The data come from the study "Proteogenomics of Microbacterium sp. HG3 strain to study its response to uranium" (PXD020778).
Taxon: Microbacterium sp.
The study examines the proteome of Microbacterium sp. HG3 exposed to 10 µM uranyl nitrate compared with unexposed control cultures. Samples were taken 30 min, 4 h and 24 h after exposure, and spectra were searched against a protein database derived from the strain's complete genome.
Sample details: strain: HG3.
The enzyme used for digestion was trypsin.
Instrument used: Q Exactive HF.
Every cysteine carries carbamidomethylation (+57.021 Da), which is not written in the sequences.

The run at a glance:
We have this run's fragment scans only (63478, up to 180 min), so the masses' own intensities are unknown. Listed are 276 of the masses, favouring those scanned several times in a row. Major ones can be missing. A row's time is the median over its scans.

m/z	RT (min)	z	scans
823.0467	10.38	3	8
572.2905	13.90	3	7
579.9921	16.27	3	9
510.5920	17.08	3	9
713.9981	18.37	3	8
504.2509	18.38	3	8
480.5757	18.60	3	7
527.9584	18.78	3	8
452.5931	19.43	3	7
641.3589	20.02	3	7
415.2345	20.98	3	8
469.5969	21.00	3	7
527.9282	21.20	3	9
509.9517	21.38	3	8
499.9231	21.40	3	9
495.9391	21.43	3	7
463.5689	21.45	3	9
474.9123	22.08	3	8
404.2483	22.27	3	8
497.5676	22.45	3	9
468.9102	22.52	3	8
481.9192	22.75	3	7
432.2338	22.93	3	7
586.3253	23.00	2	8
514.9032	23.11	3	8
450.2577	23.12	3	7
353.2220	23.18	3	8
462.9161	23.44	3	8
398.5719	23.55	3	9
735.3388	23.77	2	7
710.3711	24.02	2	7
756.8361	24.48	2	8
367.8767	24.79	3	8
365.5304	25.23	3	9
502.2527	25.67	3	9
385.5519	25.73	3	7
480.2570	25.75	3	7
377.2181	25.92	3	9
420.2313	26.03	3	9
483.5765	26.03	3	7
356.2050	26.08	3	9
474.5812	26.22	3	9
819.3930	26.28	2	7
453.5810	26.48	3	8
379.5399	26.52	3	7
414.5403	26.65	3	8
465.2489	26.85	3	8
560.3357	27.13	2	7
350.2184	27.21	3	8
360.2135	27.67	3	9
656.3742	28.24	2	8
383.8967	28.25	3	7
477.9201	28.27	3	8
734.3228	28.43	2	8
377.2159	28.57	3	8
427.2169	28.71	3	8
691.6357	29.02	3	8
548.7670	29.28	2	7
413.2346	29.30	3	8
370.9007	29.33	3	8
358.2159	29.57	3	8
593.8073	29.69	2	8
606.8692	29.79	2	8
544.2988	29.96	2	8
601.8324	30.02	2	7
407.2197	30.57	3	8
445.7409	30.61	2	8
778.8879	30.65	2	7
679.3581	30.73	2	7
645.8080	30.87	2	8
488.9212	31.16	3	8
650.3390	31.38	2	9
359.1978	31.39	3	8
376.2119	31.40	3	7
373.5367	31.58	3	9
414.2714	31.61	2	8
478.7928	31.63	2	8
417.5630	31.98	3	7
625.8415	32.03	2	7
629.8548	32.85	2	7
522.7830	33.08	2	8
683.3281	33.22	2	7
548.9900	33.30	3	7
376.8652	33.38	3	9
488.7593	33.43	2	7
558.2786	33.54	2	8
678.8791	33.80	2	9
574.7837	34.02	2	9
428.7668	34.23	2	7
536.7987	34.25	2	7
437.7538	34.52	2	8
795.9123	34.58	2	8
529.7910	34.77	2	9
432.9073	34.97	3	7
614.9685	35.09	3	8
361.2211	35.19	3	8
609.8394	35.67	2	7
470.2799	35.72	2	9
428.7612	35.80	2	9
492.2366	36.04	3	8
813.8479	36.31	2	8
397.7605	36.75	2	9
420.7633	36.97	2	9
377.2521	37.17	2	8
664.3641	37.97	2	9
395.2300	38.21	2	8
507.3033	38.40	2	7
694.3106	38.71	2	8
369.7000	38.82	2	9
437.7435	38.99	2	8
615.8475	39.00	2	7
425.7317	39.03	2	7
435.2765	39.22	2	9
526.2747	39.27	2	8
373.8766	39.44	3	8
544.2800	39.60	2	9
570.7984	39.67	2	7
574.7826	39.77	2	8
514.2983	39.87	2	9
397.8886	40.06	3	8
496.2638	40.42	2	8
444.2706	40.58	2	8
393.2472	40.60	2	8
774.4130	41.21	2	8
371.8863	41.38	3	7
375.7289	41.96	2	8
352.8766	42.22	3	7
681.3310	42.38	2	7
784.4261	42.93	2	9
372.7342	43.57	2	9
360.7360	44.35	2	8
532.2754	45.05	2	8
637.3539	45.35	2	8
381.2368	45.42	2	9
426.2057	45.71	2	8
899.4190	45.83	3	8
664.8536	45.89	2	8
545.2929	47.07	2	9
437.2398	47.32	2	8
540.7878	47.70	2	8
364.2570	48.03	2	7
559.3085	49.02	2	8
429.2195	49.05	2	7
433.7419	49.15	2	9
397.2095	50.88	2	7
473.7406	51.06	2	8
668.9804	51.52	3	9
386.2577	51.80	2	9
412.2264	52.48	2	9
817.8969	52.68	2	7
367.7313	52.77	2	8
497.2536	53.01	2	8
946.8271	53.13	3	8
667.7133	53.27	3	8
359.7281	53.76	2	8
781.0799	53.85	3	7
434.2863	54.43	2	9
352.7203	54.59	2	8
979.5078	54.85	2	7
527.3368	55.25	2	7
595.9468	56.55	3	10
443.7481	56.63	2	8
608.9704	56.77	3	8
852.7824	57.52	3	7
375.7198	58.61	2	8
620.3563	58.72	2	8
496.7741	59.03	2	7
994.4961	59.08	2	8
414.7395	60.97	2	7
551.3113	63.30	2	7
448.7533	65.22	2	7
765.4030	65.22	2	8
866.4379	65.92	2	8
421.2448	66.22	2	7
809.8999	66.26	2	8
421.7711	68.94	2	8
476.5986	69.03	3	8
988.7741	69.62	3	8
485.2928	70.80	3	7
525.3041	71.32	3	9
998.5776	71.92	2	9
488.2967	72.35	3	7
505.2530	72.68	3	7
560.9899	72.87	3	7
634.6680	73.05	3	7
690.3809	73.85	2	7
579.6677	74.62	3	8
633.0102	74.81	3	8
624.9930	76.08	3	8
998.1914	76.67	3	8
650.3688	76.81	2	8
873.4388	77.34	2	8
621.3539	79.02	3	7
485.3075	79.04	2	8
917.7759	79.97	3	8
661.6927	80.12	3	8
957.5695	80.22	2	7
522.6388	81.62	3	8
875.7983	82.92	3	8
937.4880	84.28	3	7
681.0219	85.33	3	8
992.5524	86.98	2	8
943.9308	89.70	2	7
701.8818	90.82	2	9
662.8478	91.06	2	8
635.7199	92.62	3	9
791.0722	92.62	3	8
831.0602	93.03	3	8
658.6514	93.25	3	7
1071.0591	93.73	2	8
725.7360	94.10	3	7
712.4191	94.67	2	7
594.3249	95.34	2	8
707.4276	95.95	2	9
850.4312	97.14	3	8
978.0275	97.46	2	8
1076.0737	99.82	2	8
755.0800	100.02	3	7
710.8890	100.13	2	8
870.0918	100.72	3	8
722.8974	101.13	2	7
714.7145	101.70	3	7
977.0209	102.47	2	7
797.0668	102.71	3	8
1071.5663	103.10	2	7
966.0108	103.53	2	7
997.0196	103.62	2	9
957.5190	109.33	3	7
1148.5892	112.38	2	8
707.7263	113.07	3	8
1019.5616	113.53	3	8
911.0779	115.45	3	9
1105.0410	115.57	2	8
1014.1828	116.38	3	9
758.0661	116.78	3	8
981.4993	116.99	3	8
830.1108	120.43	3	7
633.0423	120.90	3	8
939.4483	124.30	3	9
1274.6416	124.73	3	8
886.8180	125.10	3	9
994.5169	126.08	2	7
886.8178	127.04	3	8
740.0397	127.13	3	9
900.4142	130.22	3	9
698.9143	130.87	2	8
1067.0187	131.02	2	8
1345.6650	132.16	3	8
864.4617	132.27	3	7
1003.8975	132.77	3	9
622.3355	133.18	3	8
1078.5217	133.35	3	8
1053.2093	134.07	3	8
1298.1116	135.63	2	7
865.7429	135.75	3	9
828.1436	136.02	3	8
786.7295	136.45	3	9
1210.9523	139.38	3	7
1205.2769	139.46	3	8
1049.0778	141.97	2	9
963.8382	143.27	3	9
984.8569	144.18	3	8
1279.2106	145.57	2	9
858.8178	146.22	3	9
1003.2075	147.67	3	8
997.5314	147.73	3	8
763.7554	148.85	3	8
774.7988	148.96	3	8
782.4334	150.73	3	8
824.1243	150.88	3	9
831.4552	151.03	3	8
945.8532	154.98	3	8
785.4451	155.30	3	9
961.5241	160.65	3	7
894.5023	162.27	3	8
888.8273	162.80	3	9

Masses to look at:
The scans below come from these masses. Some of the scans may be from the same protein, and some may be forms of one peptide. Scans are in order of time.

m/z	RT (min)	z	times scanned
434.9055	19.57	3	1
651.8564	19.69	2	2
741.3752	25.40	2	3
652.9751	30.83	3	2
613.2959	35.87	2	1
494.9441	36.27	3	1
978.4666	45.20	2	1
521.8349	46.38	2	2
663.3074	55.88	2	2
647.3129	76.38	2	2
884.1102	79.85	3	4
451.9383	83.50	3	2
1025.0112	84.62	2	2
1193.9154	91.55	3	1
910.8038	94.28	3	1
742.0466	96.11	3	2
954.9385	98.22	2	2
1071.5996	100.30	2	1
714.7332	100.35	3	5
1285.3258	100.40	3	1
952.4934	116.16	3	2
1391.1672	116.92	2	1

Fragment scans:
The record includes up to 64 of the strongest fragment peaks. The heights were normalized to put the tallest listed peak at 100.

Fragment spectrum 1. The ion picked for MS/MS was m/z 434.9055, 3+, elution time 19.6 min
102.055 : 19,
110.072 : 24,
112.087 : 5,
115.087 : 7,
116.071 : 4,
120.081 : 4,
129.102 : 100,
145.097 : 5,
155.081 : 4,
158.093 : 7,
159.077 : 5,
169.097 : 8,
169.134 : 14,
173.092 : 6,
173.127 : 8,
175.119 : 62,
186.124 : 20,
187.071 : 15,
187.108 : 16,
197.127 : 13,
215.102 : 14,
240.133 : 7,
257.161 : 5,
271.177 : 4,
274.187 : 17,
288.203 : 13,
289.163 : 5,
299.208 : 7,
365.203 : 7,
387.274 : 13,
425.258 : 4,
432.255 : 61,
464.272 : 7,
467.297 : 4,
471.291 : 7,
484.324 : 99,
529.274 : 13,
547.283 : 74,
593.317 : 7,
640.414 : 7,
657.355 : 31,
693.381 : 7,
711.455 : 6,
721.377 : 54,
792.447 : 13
Peak identities:
175.12,y1+ +R
274.19,y2+ +V
432.26,y4+ +GT
547.28,y5+ +D
186.12,b2+ +GK
299.21,b3+ +L
471.29,b5+ +TA
657.36,b7+ +AD
158.09,y1-NH3+
257.16,y2-NH3+
529.27,y5-H2O+
169.10,b2-NH3+
112.09,immonium R-NH3
ID: GKLTAADVDGTVR, high
From: Signal recognition particle protein (ffh, A0AAD3ZZP9, Microbacterium maritypicum)
Probably mixed in: RHAVEAGVPVLR, 3+, precursor 435.26. Ions: y2+ 288.20, b3+ 365.20, y3+ 387.27, b4+ 464.27, y4+ 484.32, b5+ 593.32, y6+ 640.41, y7+ 711.46, b7+ 721.38

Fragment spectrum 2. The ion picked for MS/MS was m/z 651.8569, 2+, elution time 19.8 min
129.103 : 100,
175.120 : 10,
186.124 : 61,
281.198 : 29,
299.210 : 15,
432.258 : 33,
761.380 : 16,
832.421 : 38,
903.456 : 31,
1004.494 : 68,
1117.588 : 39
Same neutral mass as scan 1, at another charge and at about the same time. The peaks in common include scan 1's b2+, b3+, y1+ and y4+.
Peak identities:
175.12,y1+ +R
432.26,y4+ +GTV
761.38,y7+ +DVD
832.42,y8+ +A
903.46,y9+ +A
1004.49,y10+ +T
1117.59,y11+ +L
186.12,b2+ +GK
299.21,b3+ +L
281.20,b3-H2O+
ID: GKLTAADVDGTVR, high
From: Signal recognition particle protein (ffh, A0AAD3ZZP9, Microbacterium maritypicum)

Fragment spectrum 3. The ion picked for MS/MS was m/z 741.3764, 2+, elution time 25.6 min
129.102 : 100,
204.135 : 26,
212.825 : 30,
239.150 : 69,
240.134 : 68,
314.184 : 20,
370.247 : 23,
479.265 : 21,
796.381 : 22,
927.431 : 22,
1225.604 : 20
Peak identities:
204.14,y2+ +GK
479.27,y4+ +FQ
796.38,y7+ +STE
927.43,y8+ +M
1225.60,y11+ +LNA
370.25,b3+ +QKL
129.10,y1-H2O+
314.18,y3-H2O+
239.15,b2-H2O+
240.13,b2-NH3+
ID: QKLNAMSTEFQGK, high
From: Amidophosphoribosyltransferase (purF, A0A4Y4B4J9, Microbacterium maritypicum)

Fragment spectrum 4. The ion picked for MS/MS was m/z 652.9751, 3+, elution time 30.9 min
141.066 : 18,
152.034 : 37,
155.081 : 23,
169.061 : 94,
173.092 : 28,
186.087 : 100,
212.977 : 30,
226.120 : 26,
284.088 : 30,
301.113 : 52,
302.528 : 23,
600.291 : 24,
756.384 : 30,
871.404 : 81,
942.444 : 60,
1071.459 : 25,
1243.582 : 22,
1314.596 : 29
Peak identities:
600.29,y5+
756.38,y7+ +GV
871.40,y8+ +N(deam)
942.44,y9+ +A
1243.58,y12+ +TAE
1314.60,y13+ +A
186.09,b2+ +GQ
301.11,b3+ +D
169.06,b2-NH3+
284.09,b3-NH3+
155.08,int AT-H2O
173.09,int AT
ID: GQDATGIATAEAN(deam)GVMHNAK, fairly high
From: Amidophosphoribosyltransferase (purF, A0A4Y4B4J9, Microbacterium maritypicum)

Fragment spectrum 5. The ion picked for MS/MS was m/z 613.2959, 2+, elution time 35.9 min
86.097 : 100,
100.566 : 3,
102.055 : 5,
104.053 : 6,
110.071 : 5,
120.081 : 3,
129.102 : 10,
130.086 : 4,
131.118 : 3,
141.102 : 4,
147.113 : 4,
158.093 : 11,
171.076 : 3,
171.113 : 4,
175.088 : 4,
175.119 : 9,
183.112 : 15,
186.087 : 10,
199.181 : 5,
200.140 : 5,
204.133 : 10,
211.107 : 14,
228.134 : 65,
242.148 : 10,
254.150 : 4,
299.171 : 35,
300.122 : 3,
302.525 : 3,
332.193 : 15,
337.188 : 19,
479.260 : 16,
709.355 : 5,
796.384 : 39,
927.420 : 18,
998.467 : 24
Compared with scan 3, the neutral mass is about 256.16 Da lighter. The peaks in common include scan 3's y2+, y4+, y7+ and y8+.
Peak identities:
147.11,y1+ +K
204.13,y2+ +G
332.19,y3+ +Q
479.26,y4+ +F
709.36,y6+ +TE
796.38,y7+ +S
927.42,y8+ +M
998.47,y9+ +A
228.13,b2+ +LN
299.17,b3+ +A
129.10,y1-H2O+
130.09,y1-NH3+
211.11,b2-NH3+
200.14,a2+
158.09,int NA-CO
186.09,int NA
86.10,immonium L/I
102.06,immonium E
104.05,immonium M
120.08,immonium F
ID: LNAMSTEFQGK, high
From: Amidophosphoribosyltransferase (purF, A0A4Y4B4J9, Microbacterium maritypicum)

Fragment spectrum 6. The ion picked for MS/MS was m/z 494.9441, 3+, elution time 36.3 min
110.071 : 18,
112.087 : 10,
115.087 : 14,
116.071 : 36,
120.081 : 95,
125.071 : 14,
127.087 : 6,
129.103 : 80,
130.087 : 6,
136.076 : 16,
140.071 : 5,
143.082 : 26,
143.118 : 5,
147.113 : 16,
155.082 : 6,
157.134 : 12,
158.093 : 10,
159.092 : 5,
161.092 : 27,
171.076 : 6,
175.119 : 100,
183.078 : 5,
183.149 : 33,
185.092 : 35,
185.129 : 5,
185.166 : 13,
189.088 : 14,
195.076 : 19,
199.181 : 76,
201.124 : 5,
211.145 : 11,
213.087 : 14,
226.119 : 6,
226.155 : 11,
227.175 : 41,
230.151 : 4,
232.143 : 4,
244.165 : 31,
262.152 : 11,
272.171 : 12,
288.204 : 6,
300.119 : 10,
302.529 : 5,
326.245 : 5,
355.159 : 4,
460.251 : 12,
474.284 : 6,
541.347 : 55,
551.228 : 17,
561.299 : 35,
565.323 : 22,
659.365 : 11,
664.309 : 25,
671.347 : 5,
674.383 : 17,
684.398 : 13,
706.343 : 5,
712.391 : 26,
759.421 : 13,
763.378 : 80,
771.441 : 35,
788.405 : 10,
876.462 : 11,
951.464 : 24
Peak identities:
175.12,y1+ +R
460.25,y4+ +GID
561.30,y5+ +T
674.38,y6+ +L
771.44,y7+ +P
565.32,b5+
712.39,b6+ +F
158.09,y1-NH3+
684.40,a6+
110.07,immonium H
112.09,immonium R-NH3
120.08,immonium F
ID: TRVHAFPLTGIDR, high
Probably mixed in: STDTKYENAWIR, 3+, precursor 495.24. Ions: b2+ 189.09, y2+ 288.20, y3+ 474.28, y5+ 659.37, y6+ 788.41, y7+ 951.46

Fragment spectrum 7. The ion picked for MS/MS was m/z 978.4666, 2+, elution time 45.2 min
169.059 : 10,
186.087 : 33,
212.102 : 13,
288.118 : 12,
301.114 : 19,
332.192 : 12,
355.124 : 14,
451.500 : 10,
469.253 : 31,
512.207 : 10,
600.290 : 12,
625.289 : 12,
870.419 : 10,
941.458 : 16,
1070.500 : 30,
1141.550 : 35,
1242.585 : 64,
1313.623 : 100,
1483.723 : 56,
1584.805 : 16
Against scan 4, this peptide measures about 0.98 Da lighter. The peaks in common include that scan's b2+, b3+ and y5+. Moved by the same mass: scan 4's y8+ to 870.42, y9+ to 941.46, y12+ to 1242.59, y13+ to 1313.62.
Peak identities:
332.19,y3+ +NAK
469.25,y4+ +H
600.29,y5+ +M
870.42,y8+ +NGV
941.46,y9+ +A
1070.50,y10+ +E
1141.55,y11+ +A
1242.59,y12+ +T
1313.62,y13+ +A
1483.72,y15+ +GI
186.09,b2+ +GQ
301.11,b3+ +D
169.06,b2-NH3+
355.12,b4-NH3+
512.21,b6-H2O+
625.29,b7-H2O+
288.12,int DAT
ID: GQDATGIATAEANGVMHNAK, high
From: Amidophosphoribosyltransferase (purF, A0A4Y4B4J9, Microbacterium maritypicum)

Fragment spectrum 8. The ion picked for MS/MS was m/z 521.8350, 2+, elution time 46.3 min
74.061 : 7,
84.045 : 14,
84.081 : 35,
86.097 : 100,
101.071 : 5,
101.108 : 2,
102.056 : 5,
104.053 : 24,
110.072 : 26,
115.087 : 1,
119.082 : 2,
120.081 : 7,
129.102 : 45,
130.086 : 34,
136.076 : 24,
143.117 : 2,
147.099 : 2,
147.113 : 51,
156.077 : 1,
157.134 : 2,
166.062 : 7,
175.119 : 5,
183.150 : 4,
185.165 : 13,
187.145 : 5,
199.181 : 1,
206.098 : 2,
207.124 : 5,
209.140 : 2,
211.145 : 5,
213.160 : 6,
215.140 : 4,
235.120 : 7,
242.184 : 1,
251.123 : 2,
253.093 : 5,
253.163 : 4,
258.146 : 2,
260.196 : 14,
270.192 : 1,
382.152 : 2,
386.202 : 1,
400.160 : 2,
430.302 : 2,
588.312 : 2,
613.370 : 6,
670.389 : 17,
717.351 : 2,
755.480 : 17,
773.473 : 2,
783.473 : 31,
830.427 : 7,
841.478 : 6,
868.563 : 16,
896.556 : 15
Peak identities:
147.11,y1+ +K
260.20,y2+ +L
430.30,y4+ +GL
773.47,y7+ +TLE
270.19,b2+ +IR
613.37,b5+ +TLE
670.39,b6+ +G
783.47,b7+ +L
896.56,b8+ +L
129.10,y1-H2O+
130.09,y1-NH3+
242.18,y2-H2O+
253.16,b2-NH3+
755.48,a7+
868.56,a8+
187.15,int TL-CO
215.14,int TL
74.06,immonium T
84.05,immonium E-H2O
84.08,immonium K-NH3
86.10,immonium L/I
101.11,immonium K
102.06,immonium E
ID: IRTLEGLLK, high

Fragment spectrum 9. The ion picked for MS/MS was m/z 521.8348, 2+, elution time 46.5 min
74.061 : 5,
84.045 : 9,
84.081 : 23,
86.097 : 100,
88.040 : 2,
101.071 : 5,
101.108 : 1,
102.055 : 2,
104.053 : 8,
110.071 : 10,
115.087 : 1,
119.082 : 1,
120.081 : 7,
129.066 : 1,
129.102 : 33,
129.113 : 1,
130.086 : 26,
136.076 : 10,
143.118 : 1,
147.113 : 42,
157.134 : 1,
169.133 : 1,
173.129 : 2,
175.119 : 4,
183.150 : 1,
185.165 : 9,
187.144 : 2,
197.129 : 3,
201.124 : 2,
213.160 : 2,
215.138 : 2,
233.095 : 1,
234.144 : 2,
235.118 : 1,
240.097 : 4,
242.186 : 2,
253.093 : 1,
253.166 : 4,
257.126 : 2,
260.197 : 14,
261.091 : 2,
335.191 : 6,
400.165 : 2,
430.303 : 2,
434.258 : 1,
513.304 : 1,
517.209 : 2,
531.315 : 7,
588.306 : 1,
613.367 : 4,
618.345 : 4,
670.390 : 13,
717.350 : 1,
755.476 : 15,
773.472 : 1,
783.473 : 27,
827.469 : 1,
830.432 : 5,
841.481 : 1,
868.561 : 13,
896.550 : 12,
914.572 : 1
Same precursor as scan 8 and at about the same time. Shared peaks include that scan's b5+, b6+, b7+, b8+, y1+, y2+, y4+ and y7+.
Peak identities:
147.11,y1+ +K
260.20,y2+ +L
430.30,y4+ +GL
773.47,y7+ +TLE
613.37,b5+
670.39,b6+ +G
783.47,b7+ +L
896.55,b8+ +L
129.10,y1-H2O+
130.09,y1-NH3+
242.19,y2-H2O+
253.17,b2-NH3+
755.48,a7+
868.56,a8+
187.14,int TL-CO
197.13,int TL-H2O
215.14,int TL
74.06,immonium T
84.05,immonium E-H2O
84.08,immonium K-NH3
86.10,immonium L/I
101.11,immonium K
102.06,immonium E
129.11,immonium R
ID: IRTLEGLLK, high

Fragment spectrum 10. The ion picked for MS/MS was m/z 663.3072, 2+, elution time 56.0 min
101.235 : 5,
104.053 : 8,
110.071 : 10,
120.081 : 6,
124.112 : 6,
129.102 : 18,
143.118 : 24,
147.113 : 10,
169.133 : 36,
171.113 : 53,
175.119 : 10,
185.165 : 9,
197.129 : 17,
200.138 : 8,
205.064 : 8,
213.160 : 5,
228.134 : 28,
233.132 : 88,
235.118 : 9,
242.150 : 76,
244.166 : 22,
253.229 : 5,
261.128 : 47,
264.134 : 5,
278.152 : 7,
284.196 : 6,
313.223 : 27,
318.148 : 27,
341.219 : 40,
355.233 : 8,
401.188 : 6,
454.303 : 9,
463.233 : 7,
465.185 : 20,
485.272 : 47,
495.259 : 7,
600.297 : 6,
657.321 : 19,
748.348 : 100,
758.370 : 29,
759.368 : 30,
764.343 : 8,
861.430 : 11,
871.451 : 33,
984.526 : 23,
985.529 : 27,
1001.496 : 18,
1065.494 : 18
Peak identities:
147.11,y1+ +K
278.15,y2+ +M
463.23,y4+ +GQ
748.35,y7+ +PGM
861.43,y8+ +L
1065.49,y10+ +GM(ox)
261.13,b2+ +M(ox)L
318.15,b3+ +G
465.19,b4+ +M(ox)
129.10,y1-H2O+
1001.50,y10-CH4SO+
197.13,b2-CH4SO+
401.19,b4-CH4SO+
233.13,a2+
104.05,immonium M
ID: M(ox)LGM(ox)LPGMGQMK, high
From: Signal recognition particle protein (ffh, A0AAD3ZZP9, Microbacterium maritypicum)

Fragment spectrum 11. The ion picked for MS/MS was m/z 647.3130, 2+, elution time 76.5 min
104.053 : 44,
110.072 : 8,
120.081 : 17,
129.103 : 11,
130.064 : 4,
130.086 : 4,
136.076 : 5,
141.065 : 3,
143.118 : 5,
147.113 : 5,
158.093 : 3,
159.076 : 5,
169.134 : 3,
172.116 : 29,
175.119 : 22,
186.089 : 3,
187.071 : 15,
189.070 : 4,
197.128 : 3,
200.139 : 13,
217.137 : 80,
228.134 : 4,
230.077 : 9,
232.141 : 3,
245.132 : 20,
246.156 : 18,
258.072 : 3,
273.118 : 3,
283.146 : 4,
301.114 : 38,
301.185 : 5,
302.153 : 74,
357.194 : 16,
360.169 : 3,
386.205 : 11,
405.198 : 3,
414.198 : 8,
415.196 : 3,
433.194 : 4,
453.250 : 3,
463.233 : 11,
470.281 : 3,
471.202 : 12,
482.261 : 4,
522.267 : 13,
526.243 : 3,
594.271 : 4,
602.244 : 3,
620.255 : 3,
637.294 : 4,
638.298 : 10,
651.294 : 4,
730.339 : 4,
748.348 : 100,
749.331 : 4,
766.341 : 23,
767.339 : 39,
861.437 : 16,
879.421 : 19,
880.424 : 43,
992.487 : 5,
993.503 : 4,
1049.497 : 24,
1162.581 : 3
Compared with scan 10, this peptide measures about 31.99 Da lighter. Recurring here: that scan's y1+, y4+, y7+ and y8+. Shifted by that mass: scan 10's b4+ to 433.19.
Peak identities:
147.11,y1+ +K
463.23,y4+ +GQM
594.27,y5+ +M
651.29,y6+ +G
748.35,y7+ +P
861.44,y8+ +L
1049.50,y10+ +GM
1162.58,y11+ +L
245.13,b2+ +ML
302.15,b3+ +G
433.19,b4+ +M
129.10,y1-H2O+
130.09,y1-NH3+
217.14,a2+
405.20,a4+
158.09,int GQ-CO
186.09,int GQ
189.07,int GM
471.20,int PGMGQ
602.24,int PGMGQM
104.05,immonium M
ID: MLGMLPGMGQMK, high
From: Signal recognition particle protein (ffh, A0AAD3ZZP9, Microbacterium maritypicum)
Probably mixed in: ADNLIEDFEAR, 2+, precursor 646.81. Ions: y1+ 175.12, b2+ 187.07, y2+ 246.16, b3+ 301.11, b4+ 414.20, y4+ 522.27, y5+ 637.29, y6+ 766.34, y7+ 879.42

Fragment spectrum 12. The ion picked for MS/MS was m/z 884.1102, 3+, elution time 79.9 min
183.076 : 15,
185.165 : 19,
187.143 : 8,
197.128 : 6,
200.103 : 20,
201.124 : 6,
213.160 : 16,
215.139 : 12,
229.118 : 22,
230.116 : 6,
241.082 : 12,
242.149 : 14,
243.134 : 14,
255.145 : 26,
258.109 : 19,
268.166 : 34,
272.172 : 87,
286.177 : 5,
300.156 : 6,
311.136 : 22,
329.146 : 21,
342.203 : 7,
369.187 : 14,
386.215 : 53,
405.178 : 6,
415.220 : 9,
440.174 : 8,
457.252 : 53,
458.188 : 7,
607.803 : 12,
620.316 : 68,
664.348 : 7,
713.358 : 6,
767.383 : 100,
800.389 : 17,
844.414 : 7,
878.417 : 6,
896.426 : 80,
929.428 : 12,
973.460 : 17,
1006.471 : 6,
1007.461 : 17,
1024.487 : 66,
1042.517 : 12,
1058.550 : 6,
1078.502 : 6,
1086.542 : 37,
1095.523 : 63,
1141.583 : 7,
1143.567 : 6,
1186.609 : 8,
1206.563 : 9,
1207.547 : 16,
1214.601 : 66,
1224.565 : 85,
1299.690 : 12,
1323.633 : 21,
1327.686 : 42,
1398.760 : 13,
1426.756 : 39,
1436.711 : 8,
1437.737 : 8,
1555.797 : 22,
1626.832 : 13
Peak identities:
272.17,y2+ +PR
386.22,y3+ +N
457.25,y4+ +A
620.32,y5+ +Y
767.38,y6+ +F
896.43,y7+ +E
1024.49,y8+ +Q
1095.52,y9+ +A
1224.57,y10+ +E
1323.63,y11+ +V
1436.71,y12+ +L
286.18,b3+ +ATL
415.22,b4+ +E
844.41,b8+
973.46,b9+ +E
1086.54,b10+ +L
1214.60,b11+ +Q
607.80,b11++
1327.69,b12+ +L
664.35,b12++
1426.76,b13+ +V
1555.80,b14+ +E
1626.83,b15+ +A
255.15,y2-NH3+
369.19,y3-NH3+
1006.47,y8-H2O+
1007.46,y8-NH3+
1078.50,y9-NH3+
1206.56,y10-H2O+
1207.55,y10-NH3+
268.17,b3-H2O+
1058.55,a10+
1186.61,a11+
1299.69,a12+
1398.76,a13+
185.17,int LV-CO
187.14,int TL-CO
197.13,int TL-H2O
200.10,int AQ
201.12,int VE-CO
213.16,int LV
215.14,int TL
229.12,int VE
242.15,int LQ
243.13,int LE
258.11,int QE
300.16,int VEA
311.14,int EAQ-H2O
329.15,int EAQ
342.20,int LVE
405.18,int QEF
458.19,int EAQE
ID: ATLESGERELQLVEAQEFYANPR, high

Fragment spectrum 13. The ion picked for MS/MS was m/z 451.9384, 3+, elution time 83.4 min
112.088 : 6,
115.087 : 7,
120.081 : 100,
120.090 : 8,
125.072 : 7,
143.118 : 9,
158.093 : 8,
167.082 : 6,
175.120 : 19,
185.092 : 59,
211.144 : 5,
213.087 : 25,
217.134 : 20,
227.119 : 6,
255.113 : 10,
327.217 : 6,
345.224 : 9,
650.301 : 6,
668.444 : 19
Peak identities:
175.12,y1+ +R
345.22,y3+ +LG
668.44,y6+ +PLI
213.09,b2+ +DP
158.09,y1-NH3+
185.09,a2+
211.14,int PL
112.09,immonium R-NH3
120.08,immonium F
ID: DPFGIRPLILGR, fairly high
From: Amidophosphoribosyltransferase (purF, A0A4Y4B4J9, Microbacterium maritypicum)

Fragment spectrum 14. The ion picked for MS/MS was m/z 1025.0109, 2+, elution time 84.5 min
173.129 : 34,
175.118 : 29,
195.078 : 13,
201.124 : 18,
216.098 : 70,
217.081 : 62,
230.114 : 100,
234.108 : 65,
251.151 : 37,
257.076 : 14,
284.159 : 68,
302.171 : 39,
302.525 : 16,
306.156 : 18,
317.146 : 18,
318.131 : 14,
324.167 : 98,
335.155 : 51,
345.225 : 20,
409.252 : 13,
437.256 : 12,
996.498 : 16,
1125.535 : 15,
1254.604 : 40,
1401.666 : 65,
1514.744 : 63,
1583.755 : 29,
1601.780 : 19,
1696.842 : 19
Peak identities:
234.11,y2+ +QS
335.16,y3+ +T
302.17,b3+ +STL
996.50,b10+
1254.60,b12+ +EE
1401.67,b13+ +F
1514.74,b14+ +L
1601.78,b15+ +S
216.10,y2-H2O+
217.08,y2-NH3+
317.15,y3-H2O+
318.13,y3-NH3+
284.16,b3-H2O+
1583.76,b15-H2O+
1696.84,b16-H2O+
173.13,int LS-CO
201.12,int LS
230.11,int TQ
251.15,int LH
ID: STLATNGTLHEEFLSLTQS, high

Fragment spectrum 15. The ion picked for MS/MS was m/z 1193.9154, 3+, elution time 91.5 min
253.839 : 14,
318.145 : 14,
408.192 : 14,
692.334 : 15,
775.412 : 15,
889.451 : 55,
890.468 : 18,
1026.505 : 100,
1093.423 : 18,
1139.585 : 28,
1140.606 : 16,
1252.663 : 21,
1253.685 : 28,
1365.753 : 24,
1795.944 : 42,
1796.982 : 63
Peak identities:
775.41,y7+
889.45,y8+ +N
1026.51,y9+ +H
1139.59,y10+ +I
1252.66,y11+ +L
1365.75,y12+ +I
1093.42,b10+
318.15,int PYG
408.19,int PFY
692.33,int PFYVNA
ID: GTASNEEEM(ox)QPFYVNAPYGIILIHNGNLTNTR, low
From: Amidophosphoribosyltransferase (purF, A0A4Y4B4J9, Microbacterium maritypicum), if the peptide is right

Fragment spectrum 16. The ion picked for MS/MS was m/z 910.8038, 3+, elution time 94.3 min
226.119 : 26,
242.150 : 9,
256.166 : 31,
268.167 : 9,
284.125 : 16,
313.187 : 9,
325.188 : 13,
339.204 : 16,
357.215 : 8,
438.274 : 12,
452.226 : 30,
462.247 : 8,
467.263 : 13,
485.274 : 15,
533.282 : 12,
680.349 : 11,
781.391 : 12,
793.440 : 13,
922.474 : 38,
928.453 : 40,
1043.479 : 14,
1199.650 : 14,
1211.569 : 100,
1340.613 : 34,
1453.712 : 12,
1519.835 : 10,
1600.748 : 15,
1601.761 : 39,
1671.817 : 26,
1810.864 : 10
Peak identities:
452.23,y4+
680.35,y6+ +VE
781.39,y7+ +T
928.45,y8+ +F
1043.48,y9+ +D
1211.57,y11+ +PA
1340.61,y12+ +E
1453.71,y13+ +L
1600.75,y14+ +F
1671.82,y15+ +A
256.17,b3+ +ALA
357.22,b4+ +T
485.27,b6+ +AG
1519.84,b15+
339.20,b4-H2O+
467.26,b6-H2O+
242.15,int AGI
268.17,int GIP
284.13,int PAD
325.19,int PLN
438.27,int IPLN
462.25,int PLNH
533.28,int PLNHA
ID: ALATAGIPLNHAFLEPADFTVEGGYR, high

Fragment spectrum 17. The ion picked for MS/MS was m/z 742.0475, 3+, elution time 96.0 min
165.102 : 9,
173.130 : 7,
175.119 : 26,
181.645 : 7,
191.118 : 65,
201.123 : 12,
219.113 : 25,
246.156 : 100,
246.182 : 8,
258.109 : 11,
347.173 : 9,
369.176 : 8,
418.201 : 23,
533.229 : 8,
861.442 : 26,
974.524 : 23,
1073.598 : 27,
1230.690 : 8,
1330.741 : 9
Peak identities:
175.12,y1+ +R
246.16,y2+ +A
418.20,y4+ +GD
861.44,y8+
974.52,y9+ +L
1073.60,y10+ +V
1330.74,y13+ +TGV
219.11,b2+ +AF
347.17,b3+ +Q
533.23,b5+ +EG
258.11,y5-H2O++
191.12,a2+
173.13,int LS-CO
201.12,int LS
ID: AFQEGVDFTGVVLSKLDGDAR, high
From: Signal recognition particle protein (ffh, A0AAD3ZZP9, Microbacterium maritypicum)

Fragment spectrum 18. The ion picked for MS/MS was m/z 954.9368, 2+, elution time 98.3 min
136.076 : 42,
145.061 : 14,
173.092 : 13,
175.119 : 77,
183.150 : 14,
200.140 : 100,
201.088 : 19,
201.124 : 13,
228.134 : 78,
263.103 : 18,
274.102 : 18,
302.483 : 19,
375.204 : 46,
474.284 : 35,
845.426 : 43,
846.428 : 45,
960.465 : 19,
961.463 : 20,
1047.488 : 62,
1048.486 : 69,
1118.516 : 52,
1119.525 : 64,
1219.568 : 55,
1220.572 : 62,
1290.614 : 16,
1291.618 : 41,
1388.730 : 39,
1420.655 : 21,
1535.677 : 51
Peak identities:
175.12,y1+ +R
474.28,y3+ +WL
845.43,y8+
960.47,y9+ +D
1047.49,y10+ +S
1118.52,y11+ +A
1219.57,y12+ +T
1290.61,y13+ +A
228.13,b2+ +NL
375.20,b3+ +F
200.14,a2+
173.09,int AT
201.09,int EA
263.10,int FD
274.10,int ASD
846.43,y8+ M+1
961.46,y9+ M+1
1048.49,y10+ M+1
1119.53,y11+ M+1
1220.57,y12+ M+1
ID: NLFDEATASDGGAADWLR, high

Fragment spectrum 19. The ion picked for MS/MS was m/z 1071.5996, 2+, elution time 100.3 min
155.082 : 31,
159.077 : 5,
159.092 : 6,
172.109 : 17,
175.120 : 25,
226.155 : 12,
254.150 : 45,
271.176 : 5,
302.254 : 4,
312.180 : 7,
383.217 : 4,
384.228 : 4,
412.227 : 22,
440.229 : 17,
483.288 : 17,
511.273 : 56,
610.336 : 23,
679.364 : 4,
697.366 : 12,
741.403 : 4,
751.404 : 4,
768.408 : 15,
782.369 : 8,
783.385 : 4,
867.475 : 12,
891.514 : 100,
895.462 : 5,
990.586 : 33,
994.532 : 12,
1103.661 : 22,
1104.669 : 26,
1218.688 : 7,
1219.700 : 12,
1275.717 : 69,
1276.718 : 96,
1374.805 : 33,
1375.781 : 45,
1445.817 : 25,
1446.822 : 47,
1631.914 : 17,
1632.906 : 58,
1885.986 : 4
Peak identities:
175.12,y1+ +R
312.18,y2+ +H
383.22,y3+ +A
891.51,y8+
990.59,y9+ +V
1103.66,y10+ +I
1218.69,y11+ +D
1275.72,y12+ +G
1374.81,y13+ +V
1445.82,y14+ +A
1631.91,y15+ +W
159.08,b2+ +TG
412.23,b5+ +VPG
697.37,b7+ +VW
768.41,b8+ +A
867.48,b9+ +V
679.36,b7-H2O+
384.23,a5+
155.08,int PG
254.15,int GVP
440.23,int PGVW
610.34,int PGVWAV
159.09,immonium W
1104.67,y10+ M+1
1276.72,y12+ M+1
ID: TGVPGVWAVGDIVPGLQLAHR, high

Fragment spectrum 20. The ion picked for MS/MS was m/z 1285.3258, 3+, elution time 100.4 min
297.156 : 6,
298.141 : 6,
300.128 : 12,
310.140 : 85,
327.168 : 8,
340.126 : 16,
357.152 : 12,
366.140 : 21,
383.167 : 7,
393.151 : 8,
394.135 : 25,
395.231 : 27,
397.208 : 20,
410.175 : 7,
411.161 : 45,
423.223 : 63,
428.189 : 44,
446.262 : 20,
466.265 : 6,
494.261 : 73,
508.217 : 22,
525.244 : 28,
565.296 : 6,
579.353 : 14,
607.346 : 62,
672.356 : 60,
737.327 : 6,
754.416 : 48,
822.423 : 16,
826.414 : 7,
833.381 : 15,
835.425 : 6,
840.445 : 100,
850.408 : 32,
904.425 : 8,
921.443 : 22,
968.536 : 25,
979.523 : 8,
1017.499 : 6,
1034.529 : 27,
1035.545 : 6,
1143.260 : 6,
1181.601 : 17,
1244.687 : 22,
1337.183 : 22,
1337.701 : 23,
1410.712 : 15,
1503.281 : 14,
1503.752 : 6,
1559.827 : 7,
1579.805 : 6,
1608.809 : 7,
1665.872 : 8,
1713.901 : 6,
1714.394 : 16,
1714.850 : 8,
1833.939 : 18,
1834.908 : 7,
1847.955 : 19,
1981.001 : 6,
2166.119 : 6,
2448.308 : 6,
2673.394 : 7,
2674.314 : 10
Peak identities:
446.26,y4+
672.36,y6+ +PE
840.45,y8+ +PA
968.54,y9+ +K
1244.69,y11+ +YL
1847.96,y16+
1017.50,y18++ +AD
2673.39,y24+
1337.18,y24++
1410.71,y25++ +F
1713.90,y31++
428.19,b5+
525.24,b6+ +P
737.33,b8+ +PD
850.41,b9+ +I
921.44,b10+ +A
1034.53,b11+ +I
1181.60,b12+ +F
1503.75,b15+ +PQP
822.42,y8-H2O+
410.18,b5-H2O+
411.16,b5-NH3+
508.22,b6-NH3+
833.38,b9-NH3+
904.43,b10-NH3+
298.14,int APE
310.14,int PPD
357.15,int QGGN
397.21,int PDIA
423.22,int PPDI
494.26,int PPDIA
565.30,int PAPEAV
607.35,int PPDIAI
1714.39,y31++ M+1
ID: AQGGNPPDIAIFPQPGLFADFANRDYLKPAPEAVEK, fairly high

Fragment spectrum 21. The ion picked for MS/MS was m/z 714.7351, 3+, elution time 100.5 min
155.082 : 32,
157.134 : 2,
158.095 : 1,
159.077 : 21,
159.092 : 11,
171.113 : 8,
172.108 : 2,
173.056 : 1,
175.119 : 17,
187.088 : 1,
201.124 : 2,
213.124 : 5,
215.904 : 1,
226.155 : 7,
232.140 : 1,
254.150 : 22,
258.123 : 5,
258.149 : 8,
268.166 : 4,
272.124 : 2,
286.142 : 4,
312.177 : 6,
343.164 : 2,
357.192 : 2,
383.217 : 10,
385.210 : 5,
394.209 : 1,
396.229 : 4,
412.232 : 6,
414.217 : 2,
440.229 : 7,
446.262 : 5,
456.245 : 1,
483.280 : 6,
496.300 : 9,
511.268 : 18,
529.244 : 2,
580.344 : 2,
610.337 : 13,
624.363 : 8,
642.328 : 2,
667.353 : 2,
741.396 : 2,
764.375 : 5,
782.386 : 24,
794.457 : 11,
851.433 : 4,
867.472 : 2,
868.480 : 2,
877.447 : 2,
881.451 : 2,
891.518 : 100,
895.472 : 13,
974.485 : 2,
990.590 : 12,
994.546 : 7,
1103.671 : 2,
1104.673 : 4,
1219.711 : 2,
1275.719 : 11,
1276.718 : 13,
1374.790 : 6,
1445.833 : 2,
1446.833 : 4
Same neutral mass as scan 19, in a different charge state and at about the same time. The peaks in common include scan 19's y2+, y3+, y8+, y9+, y10+, y12+, y13+ and y14+.
Peak identities:
175.12,y1+ +R
312.18,y2+ +H
383.22,y3+ +A
496.30,y4+ +L
624.36,y5+ +Q
794.46,y7+ +GL
891.52,y8+ +P
446.26,y8++
990.59,y9+ +V
1103.67,y10+ +I
1275.72,y12+ +GD
1374.79,y13+ +V
1445.83,y14+ +A
159.08,b2+ +TG
258.15,b3+ +V
867.47,b9+
158.10,y1-NH3+
394.21,b5-H2O+
155.08,int PG
171.11,int AV
173.06,int GD
254.15,int GVP
258.12,int WA
268.17,int PGL
272.12,int VGD
286.14,int GDI
343.16,int AVGD
357.19,int VWA
385.21,int VGDI
414.22,int GVWA
440.23,int PGVW
511.27,int PGVWA
580.34,int PGLQLA
610.34,int PGVWAV
159.09,immonium W
1276.72,y12+ M+1
1446.83,y14+ M+1
ID: TGVPGVWAVGDIVPGLQLAHR, high

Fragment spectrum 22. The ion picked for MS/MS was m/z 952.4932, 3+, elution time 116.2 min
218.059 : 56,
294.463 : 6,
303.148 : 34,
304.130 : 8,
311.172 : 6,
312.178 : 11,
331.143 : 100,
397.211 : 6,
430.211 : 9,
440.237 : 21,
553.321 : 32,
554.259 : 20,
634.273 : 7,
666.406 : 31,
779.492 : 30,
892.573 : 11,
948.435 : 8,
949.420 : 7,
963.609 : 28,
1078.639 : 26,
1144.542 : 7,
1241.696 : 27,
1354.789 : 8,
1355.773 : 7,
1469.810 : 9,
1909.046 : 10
Peak identities:
312.18,y2+ +HR
440.24,y3+ +Q
553.32,y4+ +L
666.41,y5+ +L
779.49,y6+ +L
892.57,y7+ +L
963.61,y8+ +A
1078.64,y9+ +D
1241.70,y10+ +Y
1354.79,y11+ +I
1469.81,y12+ +D
218.06,b2+ +CG
331.14,b3+ +I
430.21,b4+ +V
634.27,b6+ +GM(ox)
948.44,b10+
1144.54,b12+ +PV
303.15,a3+
304.13,int VGM(ox)
311.17,int PVN
554.26,int PVNQD
ID: CGIVGM(ox)VGSAPVNQDIYDALLLLQHR, high
From: Amidophosphoribosyltransferase (purF, A0A4Y4B4J9, Microbacterium maritypicum)

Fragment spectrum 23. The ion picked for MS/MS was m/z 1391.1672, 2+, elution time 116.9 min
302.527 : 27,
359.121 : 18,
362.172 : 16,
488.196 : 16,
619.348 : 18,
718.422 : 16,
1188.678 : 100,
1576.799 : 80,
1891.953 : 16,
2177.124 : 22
Peak identities:
619.35,y5+
718.42,y6+ +V
1188.68,y10+
1576.80,y14+
1891.95,y17+ +SDI
362.17,b3+ +VFD
359.12,int DAGD
ID: VFDAGDPSTSDIGSDEPPYIVMELVK, low

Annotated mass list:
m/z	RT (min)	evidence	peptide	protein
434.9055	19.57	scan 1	GKLTAADVDGTVR	ffh
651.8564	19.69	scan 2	GKLTAADVDGTVR	ffh
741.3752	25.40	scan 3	QKLNAMSTEFQGK	purF
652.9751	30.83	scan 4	GQDATGIATAEAN(deam)GVMHNAK	purF
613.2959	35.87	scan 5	LNAMSTEFQGK	purF
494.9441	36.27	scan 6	TRVHAFPLTGIDR	-
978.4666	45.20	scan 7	GQDATGIATAEANGVMHNAK	purF
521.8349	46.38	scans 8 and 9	IRTLEGLLK	-
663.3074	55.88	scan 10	M(ox)LGM(ox)LPGMGQMK	ffh
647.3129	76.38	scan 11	MLGMLPGMGQMK	ffh
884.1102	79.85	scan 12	ATLESGERELQLVEAQEFYANPR	-
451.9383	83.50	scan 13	DPFGIRPLILGR	purF
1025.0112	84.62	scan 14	STLATNGTLHEEFLSLTQS	-
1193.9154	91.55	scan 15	GTASNEEEM(ox)QPFYVNAPYGIILIHNGNLTNTR (uncertain)	purF, if the peptide is right
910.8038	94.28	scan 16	ALATAGIPLNHAFLEPADFTVEGGYR	-
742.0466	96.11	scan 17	AFQEGVDFTGVVLSKLDGDAR	ffh
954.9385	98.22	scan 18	NLFDEATASDGGAADWLR	-
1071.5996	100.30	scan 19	TGVPGVWAVGDIVPGLQLAHR	-
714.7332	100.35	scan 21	TGVPGVWAVGDIVPGLQLAHR	-
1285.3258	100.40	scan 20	AQGGNPPDIAIFPQPGLFADFANRDYLKPAPEAVEK	-
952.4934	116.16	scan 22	CGIVGM(ox)VGSAPVNQDIYDALLLLQHR	purF
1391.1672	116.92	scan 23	VFDAGDPSTSDIGSDEPPYIVMELVK (uncertain)	-

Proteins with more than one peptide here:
- Scans 1, 2, 10, 11 and 17: 3 peptides of Signal recognition particle protein (ffh, A0AAD3ZZP9, Microbacterium maritypicum). These scans cover residues 22-34, 239-259 and 353-364 of its 521 residues.
- Scans 3, 4, 5, 7, 13 and 22: 5 peptides of Amidophosphoribosyltransferase (purF, A0A4Y4B4J9, Microbacterium maritypicum). These scans cover residues 2-47, 186-197 and 355-367 of its 490 residues. Scan 15 may belong here too.